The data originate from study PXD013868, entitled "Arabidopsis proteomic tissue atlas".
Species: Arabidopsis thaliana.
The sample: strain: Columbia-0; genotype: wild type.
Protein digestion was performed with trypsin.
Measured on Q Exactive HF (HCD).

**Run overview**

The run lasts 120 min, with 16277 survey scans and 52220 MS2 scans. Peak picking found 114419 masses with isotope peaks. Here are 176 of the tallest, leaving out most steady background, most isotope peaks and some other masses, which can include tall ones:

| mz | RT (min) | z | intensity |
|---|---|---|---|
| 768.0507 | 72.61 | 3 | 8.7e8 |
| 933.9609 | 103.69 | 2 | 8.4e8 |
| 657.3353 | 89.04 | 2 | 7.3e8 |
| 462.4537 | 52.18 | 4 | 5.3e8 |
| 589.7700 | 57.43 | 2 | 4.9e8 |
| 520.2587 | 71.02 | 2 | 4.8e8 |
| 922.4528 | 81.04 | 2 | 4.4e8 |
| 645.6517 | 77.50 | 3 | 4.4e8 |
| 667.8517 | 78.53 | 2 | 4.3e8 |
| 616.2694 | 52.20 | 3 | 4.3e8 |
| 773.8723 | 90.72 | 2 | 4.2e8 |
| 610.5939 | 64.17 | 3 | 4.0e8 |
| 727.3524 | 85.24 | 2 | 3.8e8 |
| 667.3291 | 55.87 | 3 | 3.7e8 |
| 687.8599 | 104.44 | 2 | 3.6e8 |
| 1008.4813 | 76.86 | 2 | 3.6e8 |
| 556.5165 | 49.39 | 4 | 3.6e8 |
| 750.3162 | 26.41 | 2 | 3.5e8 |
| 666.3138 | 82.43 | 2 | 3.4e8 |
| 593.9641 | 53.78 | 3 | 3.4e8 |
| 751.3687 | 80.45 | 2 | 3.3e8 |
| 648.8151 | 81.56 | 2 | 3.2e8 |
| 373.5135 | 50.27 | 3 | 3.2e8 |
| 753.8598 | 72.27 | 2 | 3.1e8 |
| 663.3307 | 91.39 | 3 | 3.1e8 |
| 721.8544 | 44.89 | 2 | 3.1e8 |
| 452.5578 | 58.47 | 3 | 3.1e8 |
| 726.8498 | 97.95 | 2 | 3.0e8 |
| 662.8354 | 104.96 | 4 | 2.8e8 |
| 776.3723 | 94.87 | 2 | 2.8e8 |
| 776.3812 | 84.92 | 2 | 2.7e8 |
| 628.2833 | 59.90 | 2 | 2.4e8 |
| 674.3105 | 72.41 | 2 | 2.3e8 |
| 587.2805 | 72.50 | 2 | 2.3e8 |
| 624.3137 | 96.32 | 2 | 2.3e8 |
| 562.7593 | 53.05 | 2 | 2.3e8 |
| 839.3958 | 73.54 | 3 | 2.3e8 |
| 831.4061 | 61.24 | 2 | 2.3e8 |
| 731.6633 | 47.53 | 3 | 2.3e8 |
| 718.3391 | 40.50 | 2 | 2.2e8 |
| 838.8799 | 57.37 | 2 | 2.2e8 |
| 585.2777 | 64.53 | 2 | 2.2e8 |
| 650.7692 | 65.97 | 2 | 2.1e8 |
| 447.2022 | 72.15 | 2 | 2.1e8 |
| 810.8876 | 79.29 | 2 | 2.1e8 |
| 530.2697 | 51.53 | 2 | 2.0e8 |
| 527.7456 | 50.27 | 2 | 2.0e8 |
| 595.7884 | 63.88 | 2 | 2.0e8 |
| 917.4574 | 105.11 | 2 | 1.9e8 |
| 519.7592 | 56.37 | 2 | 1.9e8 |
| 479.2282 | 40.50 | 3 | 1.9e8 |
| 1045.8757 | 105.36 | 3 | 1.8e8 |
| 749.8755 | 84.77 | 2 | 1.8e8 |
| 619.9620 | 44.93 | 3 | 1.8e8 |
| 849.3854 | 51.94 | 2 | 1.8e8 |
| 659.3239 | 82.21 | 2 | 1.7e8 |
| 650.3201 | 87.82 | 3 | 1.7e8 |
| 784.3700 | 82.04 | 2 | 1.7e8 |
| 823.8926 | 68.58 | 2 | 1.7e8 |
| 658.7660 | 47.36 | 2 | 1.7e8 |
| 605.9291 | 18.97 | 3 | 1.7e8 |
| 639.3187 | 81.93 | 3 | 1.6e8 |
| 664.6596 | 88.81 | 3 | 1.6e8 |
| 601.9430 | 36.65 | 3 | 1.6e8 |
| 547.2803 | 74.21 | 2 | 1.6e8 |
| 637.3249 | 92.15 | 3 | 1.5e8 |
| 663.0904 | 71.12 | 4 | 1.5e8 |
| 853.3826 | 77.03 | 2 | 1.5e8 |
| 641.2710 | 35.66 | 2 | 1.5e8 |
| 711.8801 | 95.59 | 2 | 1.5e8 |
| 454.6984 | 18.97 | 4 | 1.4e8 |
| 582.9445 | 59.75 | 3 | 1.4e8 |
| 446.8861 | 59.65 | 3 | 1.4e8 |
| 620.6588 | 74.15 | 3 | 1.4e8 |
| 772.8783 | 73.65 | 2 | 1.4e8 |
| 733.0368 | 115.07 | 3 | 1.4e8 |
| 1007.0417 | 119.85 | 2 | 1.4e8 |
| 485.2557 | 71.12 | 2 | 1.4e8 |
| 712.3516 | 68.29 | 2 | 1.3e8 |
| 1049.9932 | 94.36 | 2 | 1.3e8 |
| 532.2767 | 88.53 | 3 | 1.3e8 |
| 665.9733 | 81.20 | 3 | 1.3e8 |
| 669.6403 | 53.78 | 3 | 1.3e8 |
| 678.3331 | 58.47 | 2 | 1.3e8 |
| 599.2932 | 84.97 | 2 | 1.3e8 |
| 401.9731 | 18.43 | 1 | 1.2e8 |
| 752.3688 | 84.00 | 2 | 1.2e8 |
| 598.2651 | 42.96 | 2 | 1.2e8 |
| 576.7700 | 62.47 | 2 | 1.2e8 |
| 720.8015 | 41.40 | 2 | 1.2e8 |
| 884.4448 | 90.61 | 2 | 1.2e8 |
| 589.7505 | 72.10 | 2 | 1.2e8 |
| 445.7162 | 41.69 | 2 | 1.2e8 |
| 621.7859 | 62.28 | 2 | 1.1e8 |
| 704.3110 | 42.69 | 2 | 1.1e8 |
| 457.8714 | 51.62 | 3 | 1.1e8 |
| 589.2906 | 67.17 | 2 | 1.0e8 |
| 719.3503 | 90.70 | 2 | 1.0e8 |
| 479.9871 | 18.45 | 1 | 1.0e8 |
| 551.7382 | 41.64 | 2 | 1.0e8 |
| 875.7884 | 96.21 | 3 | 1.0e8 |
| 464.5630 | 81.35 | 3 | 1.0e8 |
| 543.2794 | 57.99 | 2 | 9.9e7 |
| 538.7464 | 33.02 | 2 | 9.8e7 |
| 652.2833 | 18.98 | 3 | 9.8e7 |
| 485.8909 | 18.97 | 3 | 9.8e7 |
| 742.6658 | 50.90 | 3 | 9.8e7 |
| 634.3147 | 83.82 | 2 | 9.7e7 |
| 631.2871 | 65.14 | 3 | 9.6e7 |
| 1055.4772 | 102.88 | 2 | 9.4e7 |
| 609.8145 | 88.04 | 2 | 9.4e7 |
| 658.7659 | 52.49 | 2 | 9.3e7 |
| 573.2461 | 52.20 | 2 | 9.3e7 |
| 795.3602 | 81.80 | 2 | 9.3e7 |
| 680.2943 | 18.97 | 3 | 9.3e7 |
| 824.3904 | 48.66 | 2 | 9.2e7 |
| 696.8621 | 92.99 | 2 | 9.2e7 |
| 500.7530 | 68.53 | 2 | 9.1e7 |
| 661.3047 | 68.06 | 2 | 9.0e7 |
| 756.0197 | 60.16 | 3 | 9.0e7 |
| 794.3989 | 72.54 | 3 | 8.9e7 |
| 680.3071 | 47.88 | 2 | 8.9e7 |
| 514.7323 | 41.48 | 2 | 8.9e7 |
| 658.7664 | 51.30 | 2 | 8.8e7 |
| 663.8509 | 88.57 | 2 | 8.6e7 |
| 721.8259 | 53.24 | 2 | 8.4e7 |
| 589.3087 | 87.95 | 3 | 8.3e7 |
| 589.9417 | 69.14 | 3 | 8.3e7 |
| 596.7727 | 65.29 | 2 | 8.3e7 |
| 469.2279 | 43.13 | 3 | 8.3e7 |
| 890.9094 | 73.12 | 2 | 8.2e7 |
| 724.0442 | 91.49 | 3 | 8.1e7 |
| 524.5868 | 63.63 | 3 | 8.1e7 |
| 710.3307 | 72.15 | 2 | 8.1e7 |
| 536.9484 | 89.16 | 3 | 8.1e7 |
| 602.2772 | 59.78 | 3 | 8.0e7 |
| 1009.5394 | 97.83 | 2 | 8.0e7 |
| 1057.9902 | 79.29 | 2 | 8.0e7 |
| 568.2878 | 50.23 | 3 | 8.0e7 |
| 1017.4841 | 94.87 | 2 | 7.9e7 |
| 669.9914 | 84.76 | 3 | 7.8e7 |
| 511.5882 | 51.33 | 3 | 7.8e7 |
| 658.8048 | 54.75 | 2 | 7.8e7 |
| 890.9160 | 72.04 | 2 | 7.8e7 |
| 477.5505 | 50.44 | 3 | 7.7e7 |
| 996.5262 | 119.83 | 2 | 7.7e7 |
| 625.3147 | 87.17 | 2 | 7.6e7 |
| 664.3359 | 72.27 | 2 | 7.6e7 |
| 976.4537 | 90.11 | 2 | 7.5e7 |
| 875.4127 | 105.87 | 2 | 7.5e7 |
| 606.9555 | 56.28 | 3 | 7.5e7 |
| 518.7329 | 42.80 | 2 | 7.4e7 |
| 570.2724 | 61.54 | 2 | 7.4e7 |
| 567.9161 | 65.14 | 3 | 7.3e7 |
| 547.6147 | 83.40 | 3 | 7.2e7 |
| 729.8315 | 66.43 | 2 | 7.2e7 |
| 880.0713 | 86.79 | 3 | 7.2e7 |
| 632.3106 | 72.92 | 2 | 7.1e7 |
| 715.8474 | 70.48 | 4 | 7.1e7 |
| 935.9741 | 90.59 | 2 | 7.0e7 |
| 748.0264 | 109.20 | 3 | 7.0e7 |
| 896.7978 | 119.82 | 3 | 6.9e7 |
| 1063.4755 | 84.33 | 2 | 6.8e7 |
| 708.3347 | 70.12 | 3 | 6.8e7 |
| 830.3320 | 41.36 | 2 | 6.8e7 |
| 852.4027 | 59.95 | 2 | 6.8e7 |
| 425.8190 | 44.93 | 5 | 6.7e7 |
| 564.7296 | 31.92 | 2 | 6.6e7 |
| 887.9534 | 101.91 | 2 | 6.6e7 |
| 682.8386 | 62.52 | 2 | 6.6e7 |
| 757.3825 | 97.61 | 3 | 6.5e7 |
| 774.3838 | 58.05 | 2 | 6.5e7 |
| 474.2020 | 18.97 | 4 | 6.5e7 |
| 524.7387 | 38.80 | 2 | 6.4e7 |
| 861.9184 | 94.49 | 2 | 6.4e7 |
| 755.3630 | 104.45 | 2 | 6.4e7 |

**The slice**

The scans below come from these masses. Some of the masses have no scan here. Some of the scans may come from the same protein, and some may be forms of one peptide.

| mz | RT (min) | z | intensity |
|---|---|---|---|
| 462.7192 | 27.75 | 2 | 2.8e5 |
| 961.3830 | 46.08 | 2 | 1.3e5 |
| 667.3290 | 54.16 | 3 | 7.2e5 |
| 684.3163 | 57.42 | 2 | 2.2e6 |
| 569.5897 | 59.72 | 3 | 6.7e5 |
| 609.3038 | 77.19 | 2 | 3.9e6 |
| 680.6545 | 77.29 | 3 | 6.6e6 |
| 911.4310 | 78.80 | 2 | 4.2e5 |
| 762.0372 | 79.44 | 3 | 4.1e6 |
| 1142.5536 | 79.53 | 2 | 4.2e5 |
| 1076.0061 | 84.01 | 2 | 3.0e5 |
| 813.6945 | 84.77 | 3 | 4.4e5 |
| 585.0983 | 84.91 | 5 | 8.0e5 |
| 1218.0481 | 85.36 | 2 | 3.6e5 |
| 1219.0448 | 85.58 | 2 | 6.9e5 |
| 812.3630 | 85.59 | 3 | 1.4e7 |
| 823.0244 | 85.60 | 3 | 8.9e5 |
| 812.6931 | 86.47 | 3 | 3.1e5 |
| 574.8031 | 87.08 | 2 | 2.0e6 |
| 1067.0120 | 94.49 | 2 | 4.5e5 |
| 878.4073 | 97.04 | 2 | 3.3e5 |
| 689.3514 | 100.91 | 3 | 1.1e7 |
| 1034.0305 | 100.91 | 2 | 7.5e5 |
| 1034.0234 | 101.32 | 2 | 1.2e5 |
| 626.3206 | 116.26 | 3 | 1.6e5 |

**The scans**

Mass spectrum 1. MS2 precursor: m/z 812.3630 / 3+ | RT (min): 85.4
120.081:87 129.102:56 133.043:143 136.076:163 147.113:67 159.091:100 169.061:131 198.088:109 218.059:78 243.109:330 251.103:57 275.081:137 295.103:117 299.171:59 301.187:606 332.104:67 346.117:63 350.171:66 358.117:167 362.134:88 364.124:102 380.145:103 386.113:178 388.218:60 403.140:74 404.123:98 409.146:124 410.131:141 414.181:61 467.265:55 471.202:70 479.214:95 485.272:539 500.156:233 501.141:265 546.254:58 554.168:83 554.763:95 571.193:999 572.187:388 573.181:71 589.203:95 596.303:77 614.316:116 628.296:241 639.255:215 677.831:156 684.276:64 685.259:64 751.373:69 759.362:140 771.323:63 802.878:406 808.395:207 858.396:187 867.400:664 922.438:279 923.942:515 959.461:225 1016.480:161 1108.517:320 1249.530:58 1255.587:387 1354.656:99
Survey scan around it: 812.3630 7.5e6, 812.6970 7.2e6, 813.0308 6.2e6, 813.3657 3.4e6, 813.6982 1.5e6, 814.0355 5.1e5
Peak labels: 120.081: F immonium | 129.102: y1-H2O | 133.043: C(cam) immonium | 136.076: Y immonium | 147.113: y1 | 159.091: W immonium | 169.061: b2-H2O | 218.059: int(GC(cam)) | 251.103: int(SY) | 275.081: int(C(cam)N) | 299.171: int(NAI) | 301.187: y3 | 332.104: int(GC(cam)N) | 346.117: int(C(cam)NA) | 350.171: int(SYV) | 362.134: int(ESY-H2O) | 380.145: int(ESY) | 386.113: b4-H2O | 388.218: y4 | 403.140: int(GC(cam)NA) | 404.123: b4 | 467.265: y5-H2O | 479.214: int(ESYV) | 485.272: y5 | 500.156: b5-H2O | 501.141: b5-NH3 | 546.254: y10-NH3^2+ | 554.763: y10^2+ | 571.193: b6-H2O | 589.203: b6 | 596.303: y6-H2O | 614.316: y6 | 628.296: y11^2+ | 677.831: y12^2+ | 684.276: b7-H2O | 685.259: b7-NH3 | 751.373: y7 | 759.362: y13^2+ | 802.878: y14^2+ | 808.395: y8 | 858.396: y15-H2O^2+ | 867.400: y15^2+ | 922.438: y9 | 923.942: y16^2+ | 959.461: y17^2+ | 1016.480: y18^2+ | 1108.517: y10 | 1255.587: y11 | 1354.656: y12
Suggested sequence: EGGC(cam)NAIESYVFWNGHEPSPGK
Estimated probability: 0.99
Protein: Beta-galactosidase 10 (BGAL10, Q9FN08)

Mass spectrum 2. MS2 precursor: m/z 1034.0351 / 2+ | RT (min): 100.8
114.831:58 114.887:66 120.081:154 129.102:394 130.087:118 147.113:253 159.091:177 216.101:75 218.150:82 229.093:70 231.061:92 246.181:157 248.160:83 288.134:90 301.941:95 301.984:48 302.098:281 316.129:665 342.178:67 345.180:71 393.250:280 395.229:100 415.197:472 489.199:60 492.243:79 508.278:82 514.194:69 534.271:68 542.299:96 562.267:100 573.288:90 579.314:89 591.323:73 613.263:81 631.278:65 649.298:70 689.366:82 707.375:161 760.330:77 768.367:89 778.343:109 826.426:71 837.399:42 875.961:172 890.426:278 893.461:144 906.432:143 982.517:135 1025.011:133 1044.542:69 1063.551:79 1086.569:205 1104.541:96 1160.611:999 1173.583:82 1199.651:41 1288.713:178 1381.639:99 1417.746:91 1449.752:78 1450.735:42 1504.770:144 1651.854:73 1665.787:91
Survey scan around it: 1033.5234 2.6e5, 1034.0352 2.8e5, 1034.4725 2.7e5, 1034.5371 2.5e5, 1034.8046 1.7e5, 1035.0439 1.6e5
Peak labels: 120.081: F immonium | 129.102: y1-H2O | 130.087: y1-NH3 | 147.113: y1 | 159.091: W immonium | 246.181: y2 | 288.134: a2 | 316.129: b2 | 393.250: y3 | 415.197: b3 | 492.243: int(FSEK) | 508.278: y4 | 534.271: a4 | 562.267: b4 | 579.314: y5 | 649.298: b5 | 689.366: y7-H2O | 707.375: y7 | 760.330: b6-H2O | 778.343: b6 | 826.426: y15^2+ | 837.399: b15^2+ | 875.961: y16^2+ | 893.461: y8 | 906.432: b7 | 1025.011: precursor-NH3^2+ | 1063.551: y10 | 1160.611: y11 | 1173.583: b10 | 1288.713: y12 | 1417.746: y13 | 1504.770: y14 | 1651.854: y15
Suggested sequence: WEVFSEKPGIWGAADFVK with an M+1 precursor
Estimated probability: 0.90
Protein: Beta-galactosidase 10 (BGAL10, Q9FN08)

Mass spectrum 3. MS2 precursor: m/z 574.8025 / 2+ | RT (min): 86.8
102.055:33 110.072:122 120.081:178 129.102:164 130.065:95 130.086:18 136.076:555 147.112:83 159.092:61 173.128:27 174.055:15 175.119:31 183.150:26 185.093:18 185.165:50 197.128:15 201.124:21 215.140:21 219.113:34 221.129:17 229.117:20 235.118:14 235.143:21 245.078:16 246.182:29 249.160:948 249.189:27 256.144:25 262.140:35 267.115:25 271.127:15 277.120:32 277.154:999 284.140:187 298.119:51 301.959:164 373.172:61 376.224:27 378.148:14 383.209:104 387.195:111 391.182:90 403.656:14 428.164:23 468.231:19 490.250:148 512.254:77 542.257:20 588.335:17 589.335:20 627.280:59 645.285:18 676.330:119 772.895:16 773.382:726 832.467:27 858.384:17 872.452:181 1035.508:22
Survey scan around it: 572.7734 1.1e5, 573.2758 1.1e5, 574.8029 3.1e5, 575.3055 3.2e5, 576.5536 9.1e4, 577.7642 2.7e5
Peak labels: 102.055: E immonium | 129.102: y1-H2O | 130.086: y1-NH3 | 136.076: Y immonium | 147.112: y1 | 159.092: W immonium | 197.128: int(VP) | 201.124: int(VE-CO) | 229.117: int(VE) | 245.078: int(ED) | 249.160: a2 | 256.144: int(PW-CO) | 262.140: y2 | 277.154: b2 | 284.140: int(PW) | 373.172: y3-H2O | 376.224: b3 | 383.209: int(VPW) | 387.195: y6^2+ | 391.182: y3 | 490.250: y4 | 512.254: int(PWVE) | 627.280: int(PWVED) | 676.330: y5 | 773.382: y6 | 872.452: y7 | 1035.508: y8
Suggested sequence: LYVPWVEDK
Estimated probability: 0.99
Protein: 5-formyltetrahydrofolate cyclo-ligase, mitochondrial (5FCL, Q8L539)

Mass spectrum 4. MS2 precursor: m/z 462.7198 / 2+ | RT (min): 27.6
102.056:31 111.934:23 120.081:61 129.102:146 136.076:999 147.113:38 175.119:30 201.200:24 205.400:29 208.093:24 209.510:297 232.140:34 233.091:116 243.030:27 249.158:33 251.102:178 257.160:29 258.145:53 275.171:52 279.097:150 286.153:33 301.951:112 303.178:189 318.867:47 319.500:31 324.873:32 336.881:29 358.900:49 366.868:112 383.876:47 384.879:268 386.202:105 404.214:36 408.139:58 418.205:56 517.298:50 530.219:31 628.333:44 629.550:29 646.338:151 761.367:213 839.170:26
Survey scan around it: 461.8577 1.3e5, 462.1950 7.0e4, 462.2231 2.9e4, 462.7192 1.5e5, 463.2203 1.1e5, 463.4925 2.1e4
Peak labels: 102.056: E immonium | 129.102: y1-H2O | 136.076: Y immonium | 147.113: y1 | 251.102: a2 | 257.160: y2-H2O | 258.145: y2-NH3 | 275.171: y2 | 279.097: b2 | 386.202: y3-H2O | 404.214: y3 | 408.139: b3 | 517.298: y4 | 628.333: y5-H2O | 646.338: y5 | 761.367: y6
Suggested sequence: YDEIEQK
Estimated probability: 0.99
Protein: T10F20.8 protein (At1g18070, Q9LMS7)

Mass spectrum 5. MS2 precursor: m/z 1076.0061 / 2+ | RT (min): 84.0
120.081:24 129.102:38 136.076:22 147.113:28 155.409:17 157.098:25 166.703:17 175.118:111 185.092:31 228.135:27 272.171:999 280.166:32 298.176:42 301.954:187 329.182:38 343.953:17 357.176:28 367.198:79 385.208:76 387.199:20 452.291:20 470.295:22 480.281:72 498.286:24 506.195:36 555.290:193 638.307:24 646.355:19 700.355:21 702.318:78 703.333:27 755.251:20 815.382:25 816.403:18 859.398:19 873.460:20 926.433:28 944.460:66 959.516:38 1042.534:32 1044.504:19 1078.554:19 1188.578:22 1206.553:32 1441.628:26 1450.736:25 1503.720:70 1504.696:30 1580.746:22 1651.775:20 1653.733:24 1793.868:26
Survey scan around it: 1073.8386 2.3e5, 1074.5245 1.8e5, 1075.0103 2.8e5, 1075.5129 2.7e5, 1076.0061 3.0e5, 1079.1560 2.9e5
Peak labels: 136.076: Y immonium | 157.098: a2 | 175.118: y1 | 185.092: b2 | 228.135: int(VQ) | 272.171: y2 | 280.166: b3-H2O | 298.176: b3 | 367.198: b4-H2O | 385.208: b4 | 387.199: y3 | 470.295: a5 | 480.281: b5-H2O | 498.286: b5 | 555.290: y5 | 700.355: b7 | 702.318: y6 | 815.382: b8 | 926.433: y16^2+ | 1042.534: y9 | 1188.578: y10-NH3 | 1206.553: b11
Suggested sequence: SPLSLSDDEYVQLM(ox)PADPR with an M+2 precursor
Estimated probability: 0.50
Alternatives: SPLSLSDDEYVQ(deam)LM(ox)PADPR with an M+1 precursor - 0.45
Protein: DIS3-like exonuclease 2 (AT9943_LOCUS5762, A0A7G2E6X0)

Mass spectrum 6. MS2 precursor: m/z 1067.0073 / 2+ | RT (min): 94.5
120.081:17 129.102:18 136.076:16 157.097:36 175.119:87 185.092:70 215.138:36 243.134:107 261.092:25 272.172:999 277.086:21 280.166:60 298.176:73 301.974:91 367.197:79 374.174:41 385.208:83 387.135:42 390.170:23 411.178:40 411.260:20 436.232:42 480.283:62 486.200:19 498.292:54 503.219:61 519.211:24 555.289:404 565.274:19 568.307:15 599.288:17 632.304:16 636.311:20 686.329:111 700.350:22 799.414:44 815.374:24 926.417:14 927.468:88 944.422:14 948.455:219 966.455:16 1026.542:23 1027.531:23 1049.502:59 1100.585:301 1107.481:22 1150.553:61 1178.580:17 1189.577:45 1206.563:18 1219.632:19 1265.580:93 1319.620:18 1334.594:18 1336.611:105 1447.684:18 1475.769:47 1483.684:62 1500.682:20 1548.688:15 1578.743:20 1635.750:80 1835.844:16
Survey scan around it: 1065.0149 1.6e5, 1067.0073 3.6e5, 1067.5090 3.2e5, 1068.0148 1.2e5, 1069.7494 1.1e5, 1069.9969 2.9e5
Peak labels: 136.076: Y immonium | 157.097: a2 | 175.119: y1 | 185.092: b2 | 272.172: y2 | 280.166: b3-H2O | 298.176: b3 | 367.197: b4-H2O | 385.208: b4 | 411.260: int(PLSL) | 480.283: b5-H2O | 498.292: b5 | 555.289: y5 | 686.329: y6 | 700.350: b7 | 799.414: y7 | 815.374: b8 | 926.417: b9-H2O | 927.468: y8 | 944.422: b9 | 966.455: y17-NH3^2+ | 1026.542: y9 | 1107.481: b10 | 1206.563: b11 | 1447.684: b13 | 1548.688: y13 | 1578.743: b14 | 1635.750: y14 | 1835.844: y16
Suggested sequence: SPLSLSDDEYVQLMPADPR
Estimated probability: 0.90
Protein: DIS3-like exonuclease 2 (AT9943_LOCUS5762, A0A7G2E6X0)

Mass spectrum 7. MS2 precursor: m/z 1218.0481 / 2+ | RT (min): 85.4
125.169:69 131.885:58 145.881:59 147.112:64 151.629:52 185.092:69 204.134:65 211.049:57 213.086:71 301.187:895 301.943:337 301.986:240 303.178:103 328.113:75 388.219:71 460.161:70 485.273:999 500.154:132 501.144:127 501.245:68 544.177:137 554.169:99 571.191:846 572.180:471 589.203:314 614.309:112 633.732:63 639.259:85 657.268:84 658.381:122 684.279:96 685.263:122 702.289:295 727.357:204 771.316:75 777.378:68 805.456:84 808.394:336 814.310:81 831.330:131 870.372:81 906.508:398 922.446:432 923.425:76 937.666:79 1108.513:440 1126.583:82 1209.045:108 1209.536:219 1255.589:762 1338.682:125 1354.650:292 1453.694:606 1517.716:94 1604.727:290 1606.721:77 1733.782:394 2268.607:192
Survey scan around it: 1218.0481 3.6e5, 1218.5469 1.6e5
The same neutral mass as scan 1, in a different charge state and at about the same time. The peaks in common include that scan's y4, y5, y6, y8, y9, y10, y11 and y12.
Peak labels: 147.112: y1 | 185.092: int(PS) | 204.134: y2 | 301.187: y3 | 388.219: y4 | 485.273: y5 | 500.154: b5-H2O | 501.144: b5-NH3 | 571.191: b6-H2O | 572.180: b6-NH3 | 589.203: b6 | 614.309: y6 | 684.279: b7-H2O | 685.263: b7-NH3 | 702.289: b7 | 808.394: y8 | 814.310: b8-NH3 | 831.330: b8 | 922.446: y9 | 1108.513: y10 | 1209.045: precursor-H2O^2+ | 1209.536: precursor-NH3^2+ | 1255.589: y11 | 1354.650: y12 | 1517.716: y13 | 1604.727: y14 | 1733.782: y15
Suggested sequence: EGGC(cam)NAIESYVFWNGHEPSPGK
Estimated probability: 0.90
Protein: Beta-galactosidase 10 (BGAL10, Q9FN08)

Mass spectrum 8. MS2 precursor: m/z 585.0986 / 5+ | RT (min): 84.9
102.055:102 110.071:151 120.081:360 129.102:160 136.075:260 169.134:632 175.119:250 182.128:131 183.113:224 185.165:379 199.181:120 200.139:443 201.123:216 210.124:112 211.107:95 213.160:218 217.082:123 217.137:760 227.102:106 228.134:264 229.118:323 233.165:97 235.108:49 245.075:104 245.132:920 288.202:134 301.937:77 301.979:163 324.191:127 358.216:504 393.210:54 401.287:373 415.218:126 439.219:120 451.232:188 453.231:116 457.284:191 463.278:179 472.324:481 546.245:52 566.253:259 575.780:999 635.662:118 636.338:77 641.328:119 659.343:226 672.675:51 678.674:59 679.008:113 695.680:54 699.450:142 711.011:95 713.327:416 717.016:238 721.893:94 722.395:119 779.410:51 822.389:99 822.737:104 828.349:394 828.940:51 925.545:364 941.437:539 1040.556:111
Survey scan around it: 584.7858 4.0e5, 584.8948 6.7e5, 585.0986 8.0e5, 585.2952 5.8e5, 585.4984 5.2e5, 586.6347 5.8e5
Peak labels: 102.055: E immonium | 110.071: H immonium | 175.119: y1 | 217.137: a2 | 245.132: b2 | 288.202: y2 | 358.216: b3 | 401.287: y3 | 415.218: int(IVSD) | 457.284: b4 | 463.278: y8^2+ | 472.324: y4 | 635.662: y16^3+ | 641.328: b6-H2O | 659.343: b6 | 678.674: y17^3+ | 679.008: y17^3+ iso1 | 699.450: y6 | 717.016: y18^3+ | 721.893: y12^2+ | 722.395: y12^2+ iso1 | 779.410: y13^2+ | 828.940: y14^2+ | 925.545: y8
Suggested sequence: LMIVSDLDETM(ox)VDHHKDPENLALLR with an M+1 precursor
Estimated probability: 0.99
Protein: Probable sucrose-phosphatase 1 (SPP1, Q9C8J4)

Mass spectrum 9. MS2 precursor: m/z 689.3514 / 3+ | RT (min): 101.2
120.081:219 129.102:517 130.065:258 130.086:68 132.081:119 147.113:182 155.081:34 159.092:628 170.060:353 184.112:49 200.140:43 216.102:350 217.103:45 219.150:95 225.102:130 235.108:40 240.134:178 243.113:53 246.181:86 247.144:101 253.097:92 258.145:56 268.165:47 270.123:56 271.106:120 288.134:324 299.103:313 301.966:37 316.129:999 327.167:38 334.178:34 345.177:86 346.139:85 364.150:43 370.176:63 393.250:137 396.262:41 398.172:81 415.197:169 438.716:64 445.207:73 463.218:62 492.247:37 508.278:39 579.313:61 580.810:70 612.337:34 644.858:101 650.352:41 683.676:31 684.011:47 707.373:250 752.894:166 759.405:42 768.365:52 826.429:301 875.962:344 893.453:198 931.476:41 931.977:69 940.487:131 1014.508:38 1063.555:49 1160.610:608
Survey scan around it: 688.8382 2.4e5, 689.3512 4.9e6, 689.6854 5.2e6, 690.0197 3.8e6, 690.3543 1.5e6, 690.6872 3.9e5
Peak labels: 120.081: F immonium | 129.102: y1-H2O | 130.086: y1-NH3 | 147.113: y1 | 155.081: int(PG) | 159.092: W immonium | 219.150: int(VF-CO) | 235.108: int(FS) | 240.134: int(EK-H2O) | 246.181: y2 | 247.144: int(VF) | 258.145: int(EK) | 268.165: int(PGI) | 288.134: a2 | 316.129: b2 | 327.167: int(SEK-H2O) | 334.178: int(VFS) | 345.177: int(SEK) | 346.139: int(FSE-H2O) | 364.150: int(FSE) | 393.250: y3 | 396.262: int(KPGI) | 415.197: b3 | 438.716: y8-NH3^2+ | 445.207: b7-NH3^2+ | 463.218: int(EVFS) | 492.247: int(FSEK) | 508.278: y4 | 579.313: y5 | 580.810: y11^2+ | 644.858: y12^2+ | 650.352: y6 | 683.676: precursor-NH3^3+ | 684.011: precursor-NH3^3+ iso1 | 707.373: y7 | 752.894: y14^2+ | 826.429: y15^2+ | 875.962: y16^2+ | 893.453: y8 | 931.476: y17-H2O^2+ | 931.977: y17-NH3^2+ | 940.487: y17^2+ | 1063.555: y10 | 1160.610: y11
Suggested sequence: WEVFSEKPGIWGAADFVK
Estimated probability: 0.99
Protein: Beta-galactosidase 10 (BGAL10, Q9FN08)

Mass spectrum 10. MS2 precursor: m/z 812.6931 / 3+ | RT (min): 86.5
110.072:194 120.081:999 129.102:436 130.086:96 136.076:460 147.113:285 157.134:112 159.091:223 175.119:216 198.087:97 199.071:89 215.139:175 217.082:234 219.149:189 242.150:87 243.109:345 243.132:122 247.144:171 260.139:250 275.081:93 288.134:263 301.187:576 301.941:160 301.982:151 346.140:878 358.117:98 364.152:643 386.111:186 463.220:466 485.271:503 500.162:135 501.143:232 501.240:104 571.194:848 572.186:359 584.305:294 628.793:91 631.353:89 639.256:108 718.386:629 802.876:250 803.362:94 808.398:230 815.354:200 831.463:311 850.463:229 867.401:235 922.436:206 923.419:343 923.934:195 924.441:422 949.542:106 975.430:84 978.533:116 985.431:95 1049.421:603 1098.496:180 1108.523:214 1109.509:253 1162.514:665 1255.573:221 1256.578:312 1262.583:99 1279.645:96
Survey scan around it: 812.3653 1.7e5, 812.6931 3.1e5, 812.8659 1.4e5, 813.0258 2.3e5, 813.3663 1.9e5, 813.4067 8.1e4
Peak labels: 110.072: H immonium | 120.081: F immonium | 129.102: y1-H2O | 130.086: y1-NH3 | 136.076: Y immonium | 147.113: y1 | 159.091: W immonium | 275.081: int(GGC(cam)) | 301.187: y3 | 386.111: b4-H2O | 485.271: y5 | 500.162: b5-H2O | 501.143: b5-NH3 | 571.194: b6-H2O | 572.186: b6-NH3 | 628.793: y11^2+ | 803.362: y14^2+ | 808.398: y8 | 923.419: y9 | 924.441: y16^2+ | 1109.509: y10 | 1256.578: y11
Suggested sequence: EGGC(cam)NAIESYVFWN(deam)GHEPSPGK
Estimated probability: 0.45
Alternatives: EGGC(cam)NAIESYVFWNGHEPSPGK with an M+1 precursor - 0.30
Protein: Beta-galactosidase 10 (BGAL10, Q9FN08), if the peptide is right

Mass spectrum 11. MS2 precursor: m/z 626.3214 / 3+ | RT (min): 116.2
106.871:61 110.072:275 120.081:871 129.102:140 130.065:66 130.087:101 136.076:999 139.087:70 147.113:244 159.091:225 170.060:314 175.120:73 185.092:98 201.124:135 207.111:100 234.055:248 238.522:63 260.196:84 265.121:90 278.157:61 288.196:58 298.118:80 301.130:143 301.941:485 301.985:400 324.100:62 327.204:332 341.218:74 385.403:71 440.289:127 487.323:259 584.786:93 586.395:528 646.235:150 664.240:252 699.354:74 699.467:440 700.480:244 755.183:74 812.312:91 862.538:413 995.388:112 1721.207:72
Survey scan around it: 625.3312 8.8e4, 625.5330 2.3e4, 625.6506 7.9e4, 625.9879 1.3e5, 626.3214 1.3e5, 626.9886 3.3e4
Peak labels: 110.072: H immonium | 120.081: F immonium | 129.102: y1-H2O | 130.087: y1-NH3 | 136.076: Y immonium | 147.113: y1 | 260.196: y2 | 301.130: b2 | 327.204: int(IVN) | 341.218: int(NLL) | 440.289: int(IVNL) | 487.323: y4 | 586.395: y5 | 646.235: b5-H2O | 664.240: b5 | 699.467: y6 | 862.538: y7 | 995.388: b8-H2O
Suggested sequence: HYM(ox)ESFTTYIVNLLK with an M+2 precursor
Estimated probability: 0.99
Protein: Beta-galactosidase 10 (BGAL10, Q9FN08)

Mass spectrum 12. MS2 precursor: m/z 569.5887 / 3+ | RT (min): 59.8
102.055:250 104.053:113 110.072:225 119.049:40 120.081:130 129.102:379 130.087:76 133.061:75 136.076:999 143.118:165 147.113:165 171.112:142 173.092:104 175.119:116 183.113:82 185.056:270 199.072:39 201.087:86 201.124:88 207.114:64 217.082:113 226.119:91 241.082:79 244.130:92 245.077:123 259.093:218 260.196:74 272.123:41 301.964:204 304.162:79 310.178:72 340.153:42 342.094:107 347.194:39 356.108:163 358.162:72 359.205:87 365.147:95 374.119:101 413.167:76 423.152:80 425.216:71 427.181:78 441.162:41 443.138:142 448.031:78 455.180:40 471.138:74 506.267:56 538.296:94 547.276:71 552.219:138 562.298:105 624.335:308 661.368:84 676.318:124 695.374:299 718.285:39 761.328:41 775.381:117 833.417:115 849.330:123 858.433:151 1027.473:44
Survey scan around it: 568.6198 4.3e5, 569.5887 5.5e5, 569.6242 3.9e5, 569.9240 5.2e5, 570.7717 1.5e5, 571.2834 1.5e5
Peak labels: 102.055: E immonium | 104.053: M immonium | 129.102: y1-H2O | 130.087: y1-NH3 | 136.076: Y immonium | 147.113: y1 | 260.196: y2 | 304.162: y5-NH3^2+ | 365.147: int(SNY) | 624.335: y5 | 695.374: y6 | 849.330: b7 | 858.433: y7
Suggested sequence: MDKSEEEYASNYLK
Estimated probability: 0.90
Protein: Protein OBERON 2 (OBE2, Q9LUB7)

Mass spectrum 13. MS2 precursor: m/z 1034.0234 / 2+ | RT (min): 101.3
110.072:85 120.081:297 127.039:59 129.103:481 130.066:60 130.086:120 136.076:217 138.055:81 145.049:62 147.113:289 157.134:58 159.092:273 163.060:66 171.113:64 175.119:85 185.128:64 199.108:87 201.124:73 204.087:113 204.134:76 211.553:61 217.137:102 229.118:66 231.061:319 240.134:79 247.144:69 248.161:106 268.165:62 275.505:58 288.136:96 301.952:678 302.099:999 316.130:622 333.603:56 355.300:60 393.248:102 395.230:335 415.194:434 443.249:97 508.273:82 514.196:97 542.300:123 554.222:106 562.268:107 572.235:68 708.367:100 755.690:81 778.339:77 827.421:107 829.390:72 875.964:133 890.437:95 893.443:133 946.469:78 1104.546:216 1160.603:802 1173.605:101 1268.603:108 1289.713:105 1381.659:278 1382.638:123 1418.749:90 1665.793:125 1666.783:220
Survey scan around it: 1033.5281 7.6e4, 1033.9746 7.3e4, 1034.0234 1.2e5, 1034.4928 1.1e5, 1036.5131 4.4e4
Peak labels: 120.081: F immonium | 129.103: y1-H2O | 130.086: y1-NH3 | 147.113: y1 | 159.092: W immonium | 268.165: int(PGI) | 288.136: a2 | 316.130: b2 | 393.248: y3 | 415.194: b3 | 508.273: y4 | 562.268: b4 | 778.339: b6 | 875.964: y16^2+ | 893.443: y8 | 1160.603: y11 | 1173.605: b10
Suggested sequence: WEVFSEKPGIWGAADFVK with an M+1 precursor
Estimated probability: 0.99
Protein: Beta-galactosidase 10 (BGAL10, Q9FN08)

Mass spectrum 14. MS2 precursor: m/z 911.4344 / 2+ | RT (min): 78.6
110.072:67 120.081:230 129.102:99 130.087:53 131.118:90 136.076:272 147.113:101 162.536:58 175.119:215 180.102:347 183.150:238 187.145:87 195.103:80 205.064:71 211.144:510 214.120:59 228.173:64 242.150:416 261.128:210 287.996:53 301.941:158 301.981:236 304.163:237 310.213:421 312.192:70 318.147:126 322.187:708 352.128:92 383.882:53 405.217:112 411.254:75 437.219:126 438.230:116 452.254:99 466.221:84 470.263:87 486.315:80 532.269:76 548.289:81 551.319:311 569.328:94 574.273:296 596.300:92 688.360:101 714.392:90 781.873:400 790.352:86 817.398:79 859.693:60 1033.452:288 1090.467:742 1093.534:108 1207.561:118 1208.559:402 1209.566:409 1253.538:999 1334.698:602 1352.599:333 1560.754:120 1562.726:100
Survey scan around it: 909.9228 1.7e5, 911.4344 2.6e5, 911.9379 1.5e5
Peak labels: 110.072: H immonium | 120.081: F immonium | 136.076: Y immonium | 175.119: y1 | 183.150: int(PL-CO) | 211.144: int(PL) | 310.213: int(PLV) | 312.192: int(TPL) | 322.187: y2 | 437.219: y3 | 452.254: b5-H2O | 470.263: b5 | 551.319: b6-H2O | 569.328: b6 | 574.273: y4 | 714.392: b7-H2O | 781.873: y13^2+ | 790.352: y6 | 1033.452: y8 | 1090.467: y9 | 1253.538: y10 | 1352.599: y11 | 1562.726: y13
Suggested sequence: TGTPLVYGGWTDHDFR
Estimated probability: 0.99
Protein: EP1-like glycoprotein 1 (At1g78820, Q9ZVA1)

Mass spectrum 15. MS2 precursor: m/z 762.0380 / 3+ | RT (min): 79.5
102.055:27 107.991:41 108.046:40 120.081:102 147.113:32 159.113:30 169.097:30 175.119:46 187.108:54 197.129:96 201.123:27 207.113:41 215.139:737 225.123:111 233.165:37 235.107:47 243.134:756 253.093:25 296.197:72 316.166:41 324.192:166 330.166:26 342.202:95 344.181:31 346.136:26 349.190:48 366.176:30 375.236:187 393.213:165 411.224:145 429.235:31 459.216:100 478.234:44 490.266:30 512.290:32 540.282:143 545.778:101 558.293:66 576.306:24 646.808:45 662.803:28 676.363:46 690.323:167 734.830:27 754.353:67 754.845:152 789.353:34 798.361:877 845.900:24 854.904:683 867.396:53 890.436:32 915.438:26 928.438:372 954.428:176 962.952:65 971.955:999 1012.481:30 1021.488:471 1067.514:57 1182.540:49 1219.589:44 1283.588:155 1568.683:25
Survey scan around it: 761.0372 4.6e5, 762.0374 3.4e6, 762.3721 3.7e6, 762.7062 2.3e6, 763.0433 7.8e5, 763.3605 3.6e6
Peak labels: 102.055: a1 | 120.081: F immonium | 159.113: int(VS-CO) | 169.097: int(VS-H2O) | 175.119: y1 | 187.108: int(VS) | 201.123: int(IS) | 207.113: int(SF-CO) | 215.139: a2 | 225.123: b2-H2O | 235.107: int(SF) | 243.134: b2 | 324.192: b3-H2O | 330.166: int(ISE) | 342.202: b3 | 375.236: y3 | 411.224: b4-H2O | 429.235: b4 | 459.216: y8-NH3^2+ | 490.266: y4 | 545.778: y9^2+ | 558.293: b5-H2O | 576.306: b5 | 646.808: y11^2+ | 676.363: y6 | 690.323: y12^2+ | 754.845: y13^2+ | 789.353: y14-H2O^2+ | 798.361: y14^2+ | 845.900: y15-H2O^2+ | 854.904: y15^2+ | 928.438: y16^2+ | 962.952: y17-H2O^2+ | 971.955: y17^2+ | 1012.481: y18-H2O^2+ | 1021.488: y18^2+
Suggested sequence: ELVSFISESSDREESVDISR
Estimated probability: 0.99
Protein: Cytochrome P450 76C1 (CYP76C1, O64636)

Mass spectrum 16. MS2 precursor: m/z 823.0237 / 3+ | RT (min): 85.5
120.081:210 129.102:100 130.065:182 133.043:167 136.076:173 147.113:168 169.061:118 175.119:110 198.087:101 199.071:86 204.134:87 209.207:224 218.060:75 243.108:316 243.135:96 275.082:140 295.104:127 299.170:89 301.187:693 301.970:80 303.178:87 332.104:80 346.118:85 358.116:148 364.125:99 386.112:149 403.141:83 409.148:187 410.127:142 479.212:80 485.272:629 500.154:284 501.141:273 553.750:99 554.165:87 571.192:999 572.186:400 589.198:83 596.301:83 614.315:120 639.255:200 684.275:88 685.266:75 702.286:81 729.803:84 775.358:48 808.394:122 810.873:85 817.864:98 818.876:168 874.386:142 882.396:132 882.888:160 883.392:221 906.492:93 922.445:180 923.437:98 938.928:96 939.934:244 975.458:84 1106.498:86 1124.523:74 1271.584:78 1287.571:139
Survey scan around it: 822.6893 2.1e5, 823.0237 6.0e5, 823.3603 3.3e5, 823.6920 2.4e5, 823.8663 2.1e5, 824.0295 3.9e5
Against scan 7, this peptide measures about 31.97 Da heavier. Recurring here: that scan's b7, y1, y2, y3, y5, y6, y8 and y9. Moved by the same mass: that scan's y11 to 1287.571.
Peak labels: 120.081: F immonium | 129.102: y1-H2O | 133.043: C(cam) immonium | 136.076: Y immonium | 147.113: y1 | 169.061: b2-H2O | 204.134: y2 | 218.060: int(GC(cam)) | 243.135: int(IE) | 275.082: int(C(cam)N) | 299.170: int(NAI) | 301.187: y3 | 332.104: int(GC(cam)N) | 346.118: int(C(cam)NA) | 386.112: b4-H2O | 403.141: int(GC(cam)NA) | 479.212: int(ESYV) | 485.272: y5 | 500.154: b5-H2O | 501.141: b5-NH3 | 571.192: b6-H2O | 572.186: b6-NH3 | 589.198: b6 | 596.301: y6-H2O | 614.315: y6 | 684.275: b7-H2O | 685.266: b7-NH3 | 702.286: b7 | 775.358: y13^2+ | 808.394: y8 | 818.876: y14^2+ | 874.386: y15-H2O^2+ | 883.392: y15^2+ | 922.445: y9 | 939.934: y16^2+ | 975.458: y17^2+ | 1287.571: y11
Suggested sequence: EGGC(cam)NAIESYVFW(diox)NGHEPSPGK
Estimated probability: 0.90
Protein: Beta-galactosidase 10 (BGAL10, Q9FN08)

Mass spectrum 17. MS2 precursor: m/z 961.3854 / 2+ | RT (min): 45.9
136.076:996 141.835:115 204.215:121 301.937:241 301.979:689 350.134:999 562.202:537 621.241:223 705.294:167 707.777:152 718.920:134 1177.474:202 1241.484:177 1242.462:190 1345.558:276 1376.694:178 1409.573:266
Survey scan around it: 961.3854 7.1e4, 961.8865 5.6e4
Peak labels: 136.076: Y immonium | 350.134: b3 | 621.241: y10^2+ | 705.294: y12^2+ | 1241.484: y10 | 1409.573: y12
Suggested sequence: ADYYPAPENDM(ox)STEM(ox)R
Estimated probability: 0.60
Protein: F-box protein MAX2 (MAX2, Q9SIM9), if the peptide is right

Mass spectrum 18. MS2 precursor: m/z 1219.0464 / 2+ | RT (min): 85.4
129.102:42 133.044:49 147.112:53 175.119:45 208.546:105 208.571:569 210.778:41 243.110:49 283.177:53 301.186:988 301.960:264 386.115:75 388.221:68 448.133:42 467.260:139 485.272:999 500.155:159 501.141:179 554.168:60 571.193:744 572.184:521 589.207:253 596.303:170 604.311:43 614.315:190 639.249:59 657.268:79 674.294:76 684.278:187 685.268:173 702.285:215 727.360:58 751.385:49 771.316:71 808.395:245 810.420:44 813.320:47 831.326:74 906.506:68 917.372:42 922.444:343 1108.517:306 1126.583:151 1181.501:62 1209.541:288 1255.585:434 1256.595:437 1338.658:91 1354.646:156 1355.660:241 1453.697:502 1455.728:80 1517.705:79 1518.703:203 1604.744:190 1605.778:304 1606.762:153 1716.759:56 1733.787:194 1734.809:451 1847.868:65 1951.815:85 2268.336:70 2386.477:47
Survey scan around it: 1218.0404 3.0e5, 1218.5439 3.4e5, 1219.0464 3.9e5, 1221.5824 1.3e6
Peak labels: 129.102: y1-H2O | 133.044: C(cam) immonium | 147.112: y1 | 283.177: y3-H2O | 301.186: y3 | 386.115: b4-H2O | 388.221: y4 | 467.260: y5-H2O | 485.272: y5 | 500.155: b5-H2O | 501.141: b5-NH3 | 571.193: b6-H2O | 572.184: b6-NH3 | 589.207: b6 | 596.303: y6-H2O | 614.315: y6 | 674.294: a7 | 684.278: b7-H2O | 685.268: b7-NH3 | 702.285: b7 | 751.385: y7 | 808.395: y8 | 813.320: b8-H2O | 831.326: b8 | 922.444: y9 | 1108.517: y10 | 1209.541: precursor-NH3^2+ | 1255.585: y11 | 1256.595: y11 iso1 | 1354.646: y12 | 1355.660: y12 iso1 | 1517.705: y13 | 1518.703: y13 iso1 | 1604.744: y14 | 1716.759: y15-NH3 | 1733.787: y15
Suggested sequence: EGGC(cam)NAIESYVFWNGHEPSPGK with an M+2 precursor
Estimated probability: 0.99
Protein: Beta-galactosidase 10 (BGAL10, Q9FN08)

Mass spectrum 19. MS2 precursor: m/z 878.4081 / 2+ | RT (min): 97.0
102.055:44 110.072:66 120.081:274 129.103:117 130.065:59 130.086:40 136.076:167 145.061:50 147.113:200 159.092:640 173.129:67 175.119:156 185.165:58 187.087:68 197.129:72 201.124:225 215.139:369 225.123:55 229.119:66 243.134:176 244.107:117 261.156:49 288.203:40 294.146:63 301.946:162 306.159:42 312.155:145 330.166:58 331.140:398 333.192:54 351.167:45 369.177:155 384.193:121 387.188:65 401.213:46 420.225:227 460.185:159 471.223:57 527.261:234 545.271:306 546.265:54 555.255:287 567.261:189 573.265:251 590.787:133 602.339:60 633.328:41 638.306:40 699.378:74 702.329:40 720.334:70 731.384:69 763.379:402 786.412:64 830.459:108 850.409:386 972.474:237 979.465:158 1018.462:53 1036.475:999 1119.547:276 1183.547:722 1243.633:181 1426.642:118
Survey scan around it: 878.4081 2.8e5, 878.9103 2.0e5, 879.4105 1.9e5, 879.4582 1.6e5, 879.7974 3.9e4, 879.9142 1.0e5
Peak labels: 102.055: a1 | 120.081: F immonium | 129.103: y1-H2O | 130.086: y1-NH3 | 145.061: int(SG) | 147.113: y1 | 159.092: W immonium | 173.129: int(LS-CO) | 197.129: int(PV) | 201.124: int(LS) | 215.139: a2 | 225.123: b2-H2O | 243.134: b2 | 244.107: int(GW) | 312.155: b3-H2O | 330.166: b3 | 331.140: int(SGW) | 333.192: y2 | 369.177: b4-H2O | 387.188: b4 | 420.225: y3 | 545.271: a5 | 555.255: b5-H2O | 567.261: y4 | 573.265: b5 | 699.378: y6-CH4SO | 702.329: b6-H2O | 720.334: b6 | 763.379: y6 | 786.412: y7-CH4SO | 850.409: y7 | 972.474: y9-CH4SO | 979.465: y8 | 1018.462: y9-H2O | 1036.475: y9 | 1119.547: y10-CH4SO | 1183.547: y10 | 1426.642: y12
Suggested sequence: ELSGWFGESPVM(ox)SWK
Estimated probability: 0.99
Protein: FAD/NAD(P)-binding oxidoreductase family protein (F11F8_15, Q9SF45)

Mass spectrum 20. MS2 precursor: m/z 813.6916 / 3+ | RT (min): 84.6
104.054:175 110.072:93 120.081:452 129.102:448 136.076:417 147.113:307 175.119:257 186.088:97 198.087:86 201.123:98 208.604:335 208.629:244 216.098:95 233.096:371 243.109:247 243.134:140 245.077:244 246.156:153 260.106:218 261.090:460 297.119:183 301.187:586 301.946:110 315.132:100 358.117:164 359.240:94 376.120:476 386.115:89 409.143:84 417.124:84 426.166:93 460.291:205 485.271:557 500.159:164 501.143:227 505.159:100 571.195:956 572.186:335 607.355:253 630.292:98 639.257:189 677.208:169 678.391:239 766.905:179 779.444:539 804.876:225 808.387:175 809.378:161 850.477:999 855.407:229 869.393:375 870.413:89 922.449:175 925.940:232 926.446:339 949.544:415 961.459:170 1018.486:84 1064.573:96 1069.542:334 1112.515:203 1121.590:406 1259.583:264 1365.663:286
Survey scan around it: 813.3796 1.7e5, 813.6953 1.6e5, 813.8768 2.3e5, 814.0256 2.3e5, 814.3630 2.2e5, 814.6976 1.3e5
Relative to scan 7, the neutral mass is about 3.97 Da heavier. Recurring here: that scan's y1, y3, y5, y8 and y9. Moved by the same mass: that scan's y11 to 1259.583.
Peak labels: 110.072: H immonium | 120.081: F immonium | 129.102: y1-H2O | 136.076: Y immonium | 147.113: y1 | 216.098: a3 | 301.187: y3 | 386.115: b4-H2O | 485.271: y5 | 500.159: b5-H2O | 501.143: b5-NH3 | 571.195: b6-H2O | 572.186: b6-NH3 | 630.292: y11^2+ | 804.876: y14^2+ | 808.387: y8 | 869.393: y15^2+ | 922.449: y9 | 925.940: y16^2+ | 926.446: y16^2+ iso1 | 961.459: y17^2+ | 1018.486: y18^2+ | 1112.515: y10 | 1259.583: y11
Suggested sequence: EGGC(cam)NAIESYVFW(kyn)NGHEPSPGK
Estimated probability: 0.90
Protein: Beta-galactosidase 10 (BGAL10, Q9FN08)

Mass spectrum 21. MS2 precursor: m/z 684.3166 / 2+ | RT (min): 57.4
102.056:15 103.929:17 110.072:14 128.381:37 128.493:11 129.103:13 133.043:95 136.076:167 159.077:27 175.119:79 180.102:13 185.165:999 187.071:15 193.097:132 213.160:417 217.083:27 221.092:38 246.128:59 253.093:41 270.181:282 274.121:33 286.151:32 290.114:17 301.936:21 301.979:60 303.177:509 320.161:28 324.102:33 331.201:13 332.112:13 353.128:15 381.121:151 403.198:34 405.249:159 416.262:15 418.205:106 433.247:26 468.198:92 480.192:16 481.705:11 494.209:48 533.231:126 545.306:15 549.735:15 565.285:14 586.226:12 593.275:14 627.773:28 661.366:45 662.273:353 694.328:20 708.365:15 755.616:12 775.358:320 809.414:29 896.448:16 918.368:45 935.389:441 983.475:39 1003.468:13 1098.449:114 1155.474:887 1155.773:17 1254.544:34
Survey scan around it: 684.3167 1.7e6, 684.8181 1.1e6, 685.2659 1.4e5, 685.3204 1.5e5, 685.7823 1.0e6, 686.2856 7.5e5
Peak labels: 102.056: E immonium | 133.043: C(cam) immonium | 136.076: Y immonium | 175.119: y1 | 185.165: a2 | 193.097: int(GY-CO) | 213.160: b2 | 221.092: int(GY) | 246.128: int(C(cam)I-CO) | 270.181: b3 | 274.121: int(C(cam)I) | 286.151: y2-NH3 | 303.177: y2 | 320.161: int(VGY) | 324.102: int(YC(cam)) | 381.121: int(GYC(cam)) | 405.249: a4 | 418.205: y3 | 433.247: b4 | 468.198: y7^2+ | 480.192: int(VGYC(cam)) | 494.209: int(GYC(cam)I) | 533.231: y4 | 549.735: y8^2+ | 593.275: b5 | 627.773: y10^2+ | 662.273: y5 | 775.358: y6 | 918.368: y7-NH3 | 935.389: y7 | 1098.449: y8 | 1155.474: y9 | 1254.544: y10
Suggested sequence: LVGYC(cam)IEDDQR
Estimated probability: 0.99
Protein: Serine/threonine-protein kinase PBL34 (PBL34, Q9LFP7) (or a close relative)

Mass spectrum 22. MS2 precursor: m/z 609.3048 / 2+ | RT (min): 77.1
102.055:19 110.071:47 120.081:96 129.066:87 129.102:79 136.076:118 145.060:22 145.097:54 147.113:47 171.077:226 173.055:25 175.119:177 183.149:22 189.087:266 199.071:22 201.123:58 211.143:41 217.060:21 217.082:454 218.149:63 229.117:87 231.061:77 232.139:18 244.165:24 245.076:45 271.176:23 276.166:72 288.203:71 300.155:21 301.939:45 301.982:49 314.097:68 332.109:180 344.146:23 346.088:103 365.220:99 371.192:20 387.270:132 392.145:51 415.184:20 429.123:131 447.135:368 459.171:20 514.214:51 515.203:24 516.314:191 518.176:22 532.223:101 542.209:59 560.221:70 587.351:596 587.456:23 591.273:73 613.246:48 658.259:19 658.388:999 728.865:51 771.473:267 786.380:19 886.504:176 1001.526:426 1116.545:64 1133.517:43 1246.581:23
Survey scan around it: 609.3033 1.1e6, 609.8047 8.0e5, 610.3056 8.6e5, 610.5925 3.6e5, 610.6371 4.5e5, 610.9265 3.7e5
Peak labels: 102.055: E immonium | 175.119: y1 | 189.087: a2 | 199.071: b2-H2O | 201.123: int(DL-CO) | 217.082: b2 | 229.117: int(DL) | 231.061: int(DD) | 271.176: y2-NH3 | 288.203: y2 | 300.155: int(DLA) | 314.097: b3-H2O | 332.109: b3 | 344.146: int(DDL) | 346.088: int(DDD) | 371.192: int(DLAA) | 387.270: y3 | 415.184: int(DDLA) | 429.123: b4-H2O | 447.135: b4 | 459.171: int(DDDL) | 516.314: y4 | 532.223: a5 | 542.209: b5-H2O | 560.221: b5 | 587.351: y5 | 613.246: b6-H2O | 658.388: y6 | 771.473: y7 | 886.504: y8 | 1001.526: y9 | 1116.545: y10
Suggested sequence: TDDDLAAEVLR
Estimated probability: 0.99
Protein: FAD/NAD(P)-binding oxidoreductase family protein (F11F8_15, Q9SF45)

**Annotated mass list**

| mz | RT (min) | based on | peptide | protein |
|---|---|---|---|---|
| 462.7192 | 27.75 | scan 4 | YDEIEQK | T10F20.8 protein (Q9LMS7) |
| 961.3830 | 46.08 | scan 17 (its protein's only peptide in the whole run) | ADYYPAPENDM(ox)STEM(ox)R (uncertain) | MAX2, if the peptide is right (rests on one peptide) |
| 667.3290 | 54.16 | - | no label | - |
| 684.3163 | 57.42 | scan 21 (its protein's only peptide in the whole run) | LVGYC(cam)IEDDQR | PBL34 (or a close relative) (rests on one peptide) |
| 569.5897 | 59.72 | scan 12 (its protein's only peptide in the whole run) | MDKSEEEYASNYLK | OBE2 (rests on one peptide) |
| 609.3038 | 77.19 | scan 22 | TDDDLAAEVLR | FAD/NAD(P)-binding oxidoreductase family protein (Q9SF45) |
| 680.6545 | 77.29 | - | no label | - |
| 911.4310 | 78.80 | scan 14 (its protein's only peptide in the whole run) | TGTPLVYGGWTDHDFR | At1g78820 (rests on one peptide) |
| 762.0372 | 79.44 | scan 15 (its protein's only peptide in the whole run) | ELVSFISESSDREESVDISR | CYP76C1 (rests on one peptide) |
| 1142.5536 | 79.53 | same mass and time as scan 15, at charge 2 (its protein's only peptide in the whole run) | ELVSFISESSDREESVDISR | CYP76C1 (rests on one peptide) |
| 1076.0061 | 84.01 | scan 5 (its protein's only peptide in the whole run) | SPLSLSDDEYVQLM(ox)PADPR with an M+2 precursor (uncertain) | DIS3-like exonuclease 2 (A0A7G2E6X0) (rests on one peptide) |
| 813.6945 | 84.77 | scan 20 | EGGC(cam)NAIESYVFW(kyn)NGHEPSPGK | BGAL10 |
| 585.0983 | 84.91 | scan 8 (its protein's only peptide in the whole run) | LMIVSDLDETM(ox)VDHHKDPENLALLR with an M+1 precursor | SPP1 (rests on one peptide) |
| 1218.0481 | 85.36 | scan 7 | EGGC(cam)NAIESYVFWNGHEPSPGK | BGAL10 |
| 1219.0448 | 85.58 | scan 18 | EGGC(cam)NAIESYVFWNGHEPSPGK with an M+2 precursor | BGAL10 |
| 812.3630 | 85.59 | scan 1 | EGGC(cam)NAIESYVFWNGHEPSPGK | BGAL10 |
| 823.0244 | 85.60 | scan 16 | EGGC(cam)NAIESYVFW(diox)NGHEPSPGK | BGAL10 |
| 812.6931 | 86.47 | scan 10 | EGGC(cam)NAIESYVFWN(deam)GHEPSPGK (only a guess) | BGAL10, if the peptide is right |
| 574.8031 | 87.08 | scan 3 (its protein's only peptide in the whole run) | LYVPWVEDK | 5FCL (rests on one peptide) |
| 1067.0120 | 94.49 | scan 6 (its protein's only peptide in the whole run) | SPLSLSDDEYVQLMPADPR | DIS3-like exonuclease 2 (A0A7G2E6X0) (rests on one peptide) |
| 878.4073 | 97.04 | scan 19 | ELSGWFGESPVM(ox)SWK | FAD/NAD(P)-binding oxidoreductase family protein (Q9SF45) |
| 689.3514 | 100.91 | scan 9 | WEVFSEKPGIWGAADFVK | BGAL10 |
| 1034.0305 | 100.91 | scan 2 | WEVFSEKPGIWGAADFVK with an M+1 precursor | BGAL10 |
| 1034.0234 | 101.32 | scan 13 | WEVFSEKPGIWGAADFVK with an M+1 precursor | BGAL10 |
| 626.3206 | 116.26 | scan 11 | HYM(ox)ESFTTYIVNLLK with an M+2 precursor | BGAL10 |

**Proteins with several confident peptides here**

- Scans 1, 2, 7, 9, 11, 13, 16, 18 and 20: 3 peptides of Beta-galactosidase 10 (BGAL10, Q9FN08). These scans cover residues 72-93, 154-168 and 444-461 of its 741 residues. Scan 10 may belong here too.
- Scans 19 and 22: 2 peptides of FAD/NAD(P)-binding oxidoreductase family protein (F11F8_15, Q9SF45). These scans cover residues 388-413 of its 477 residues.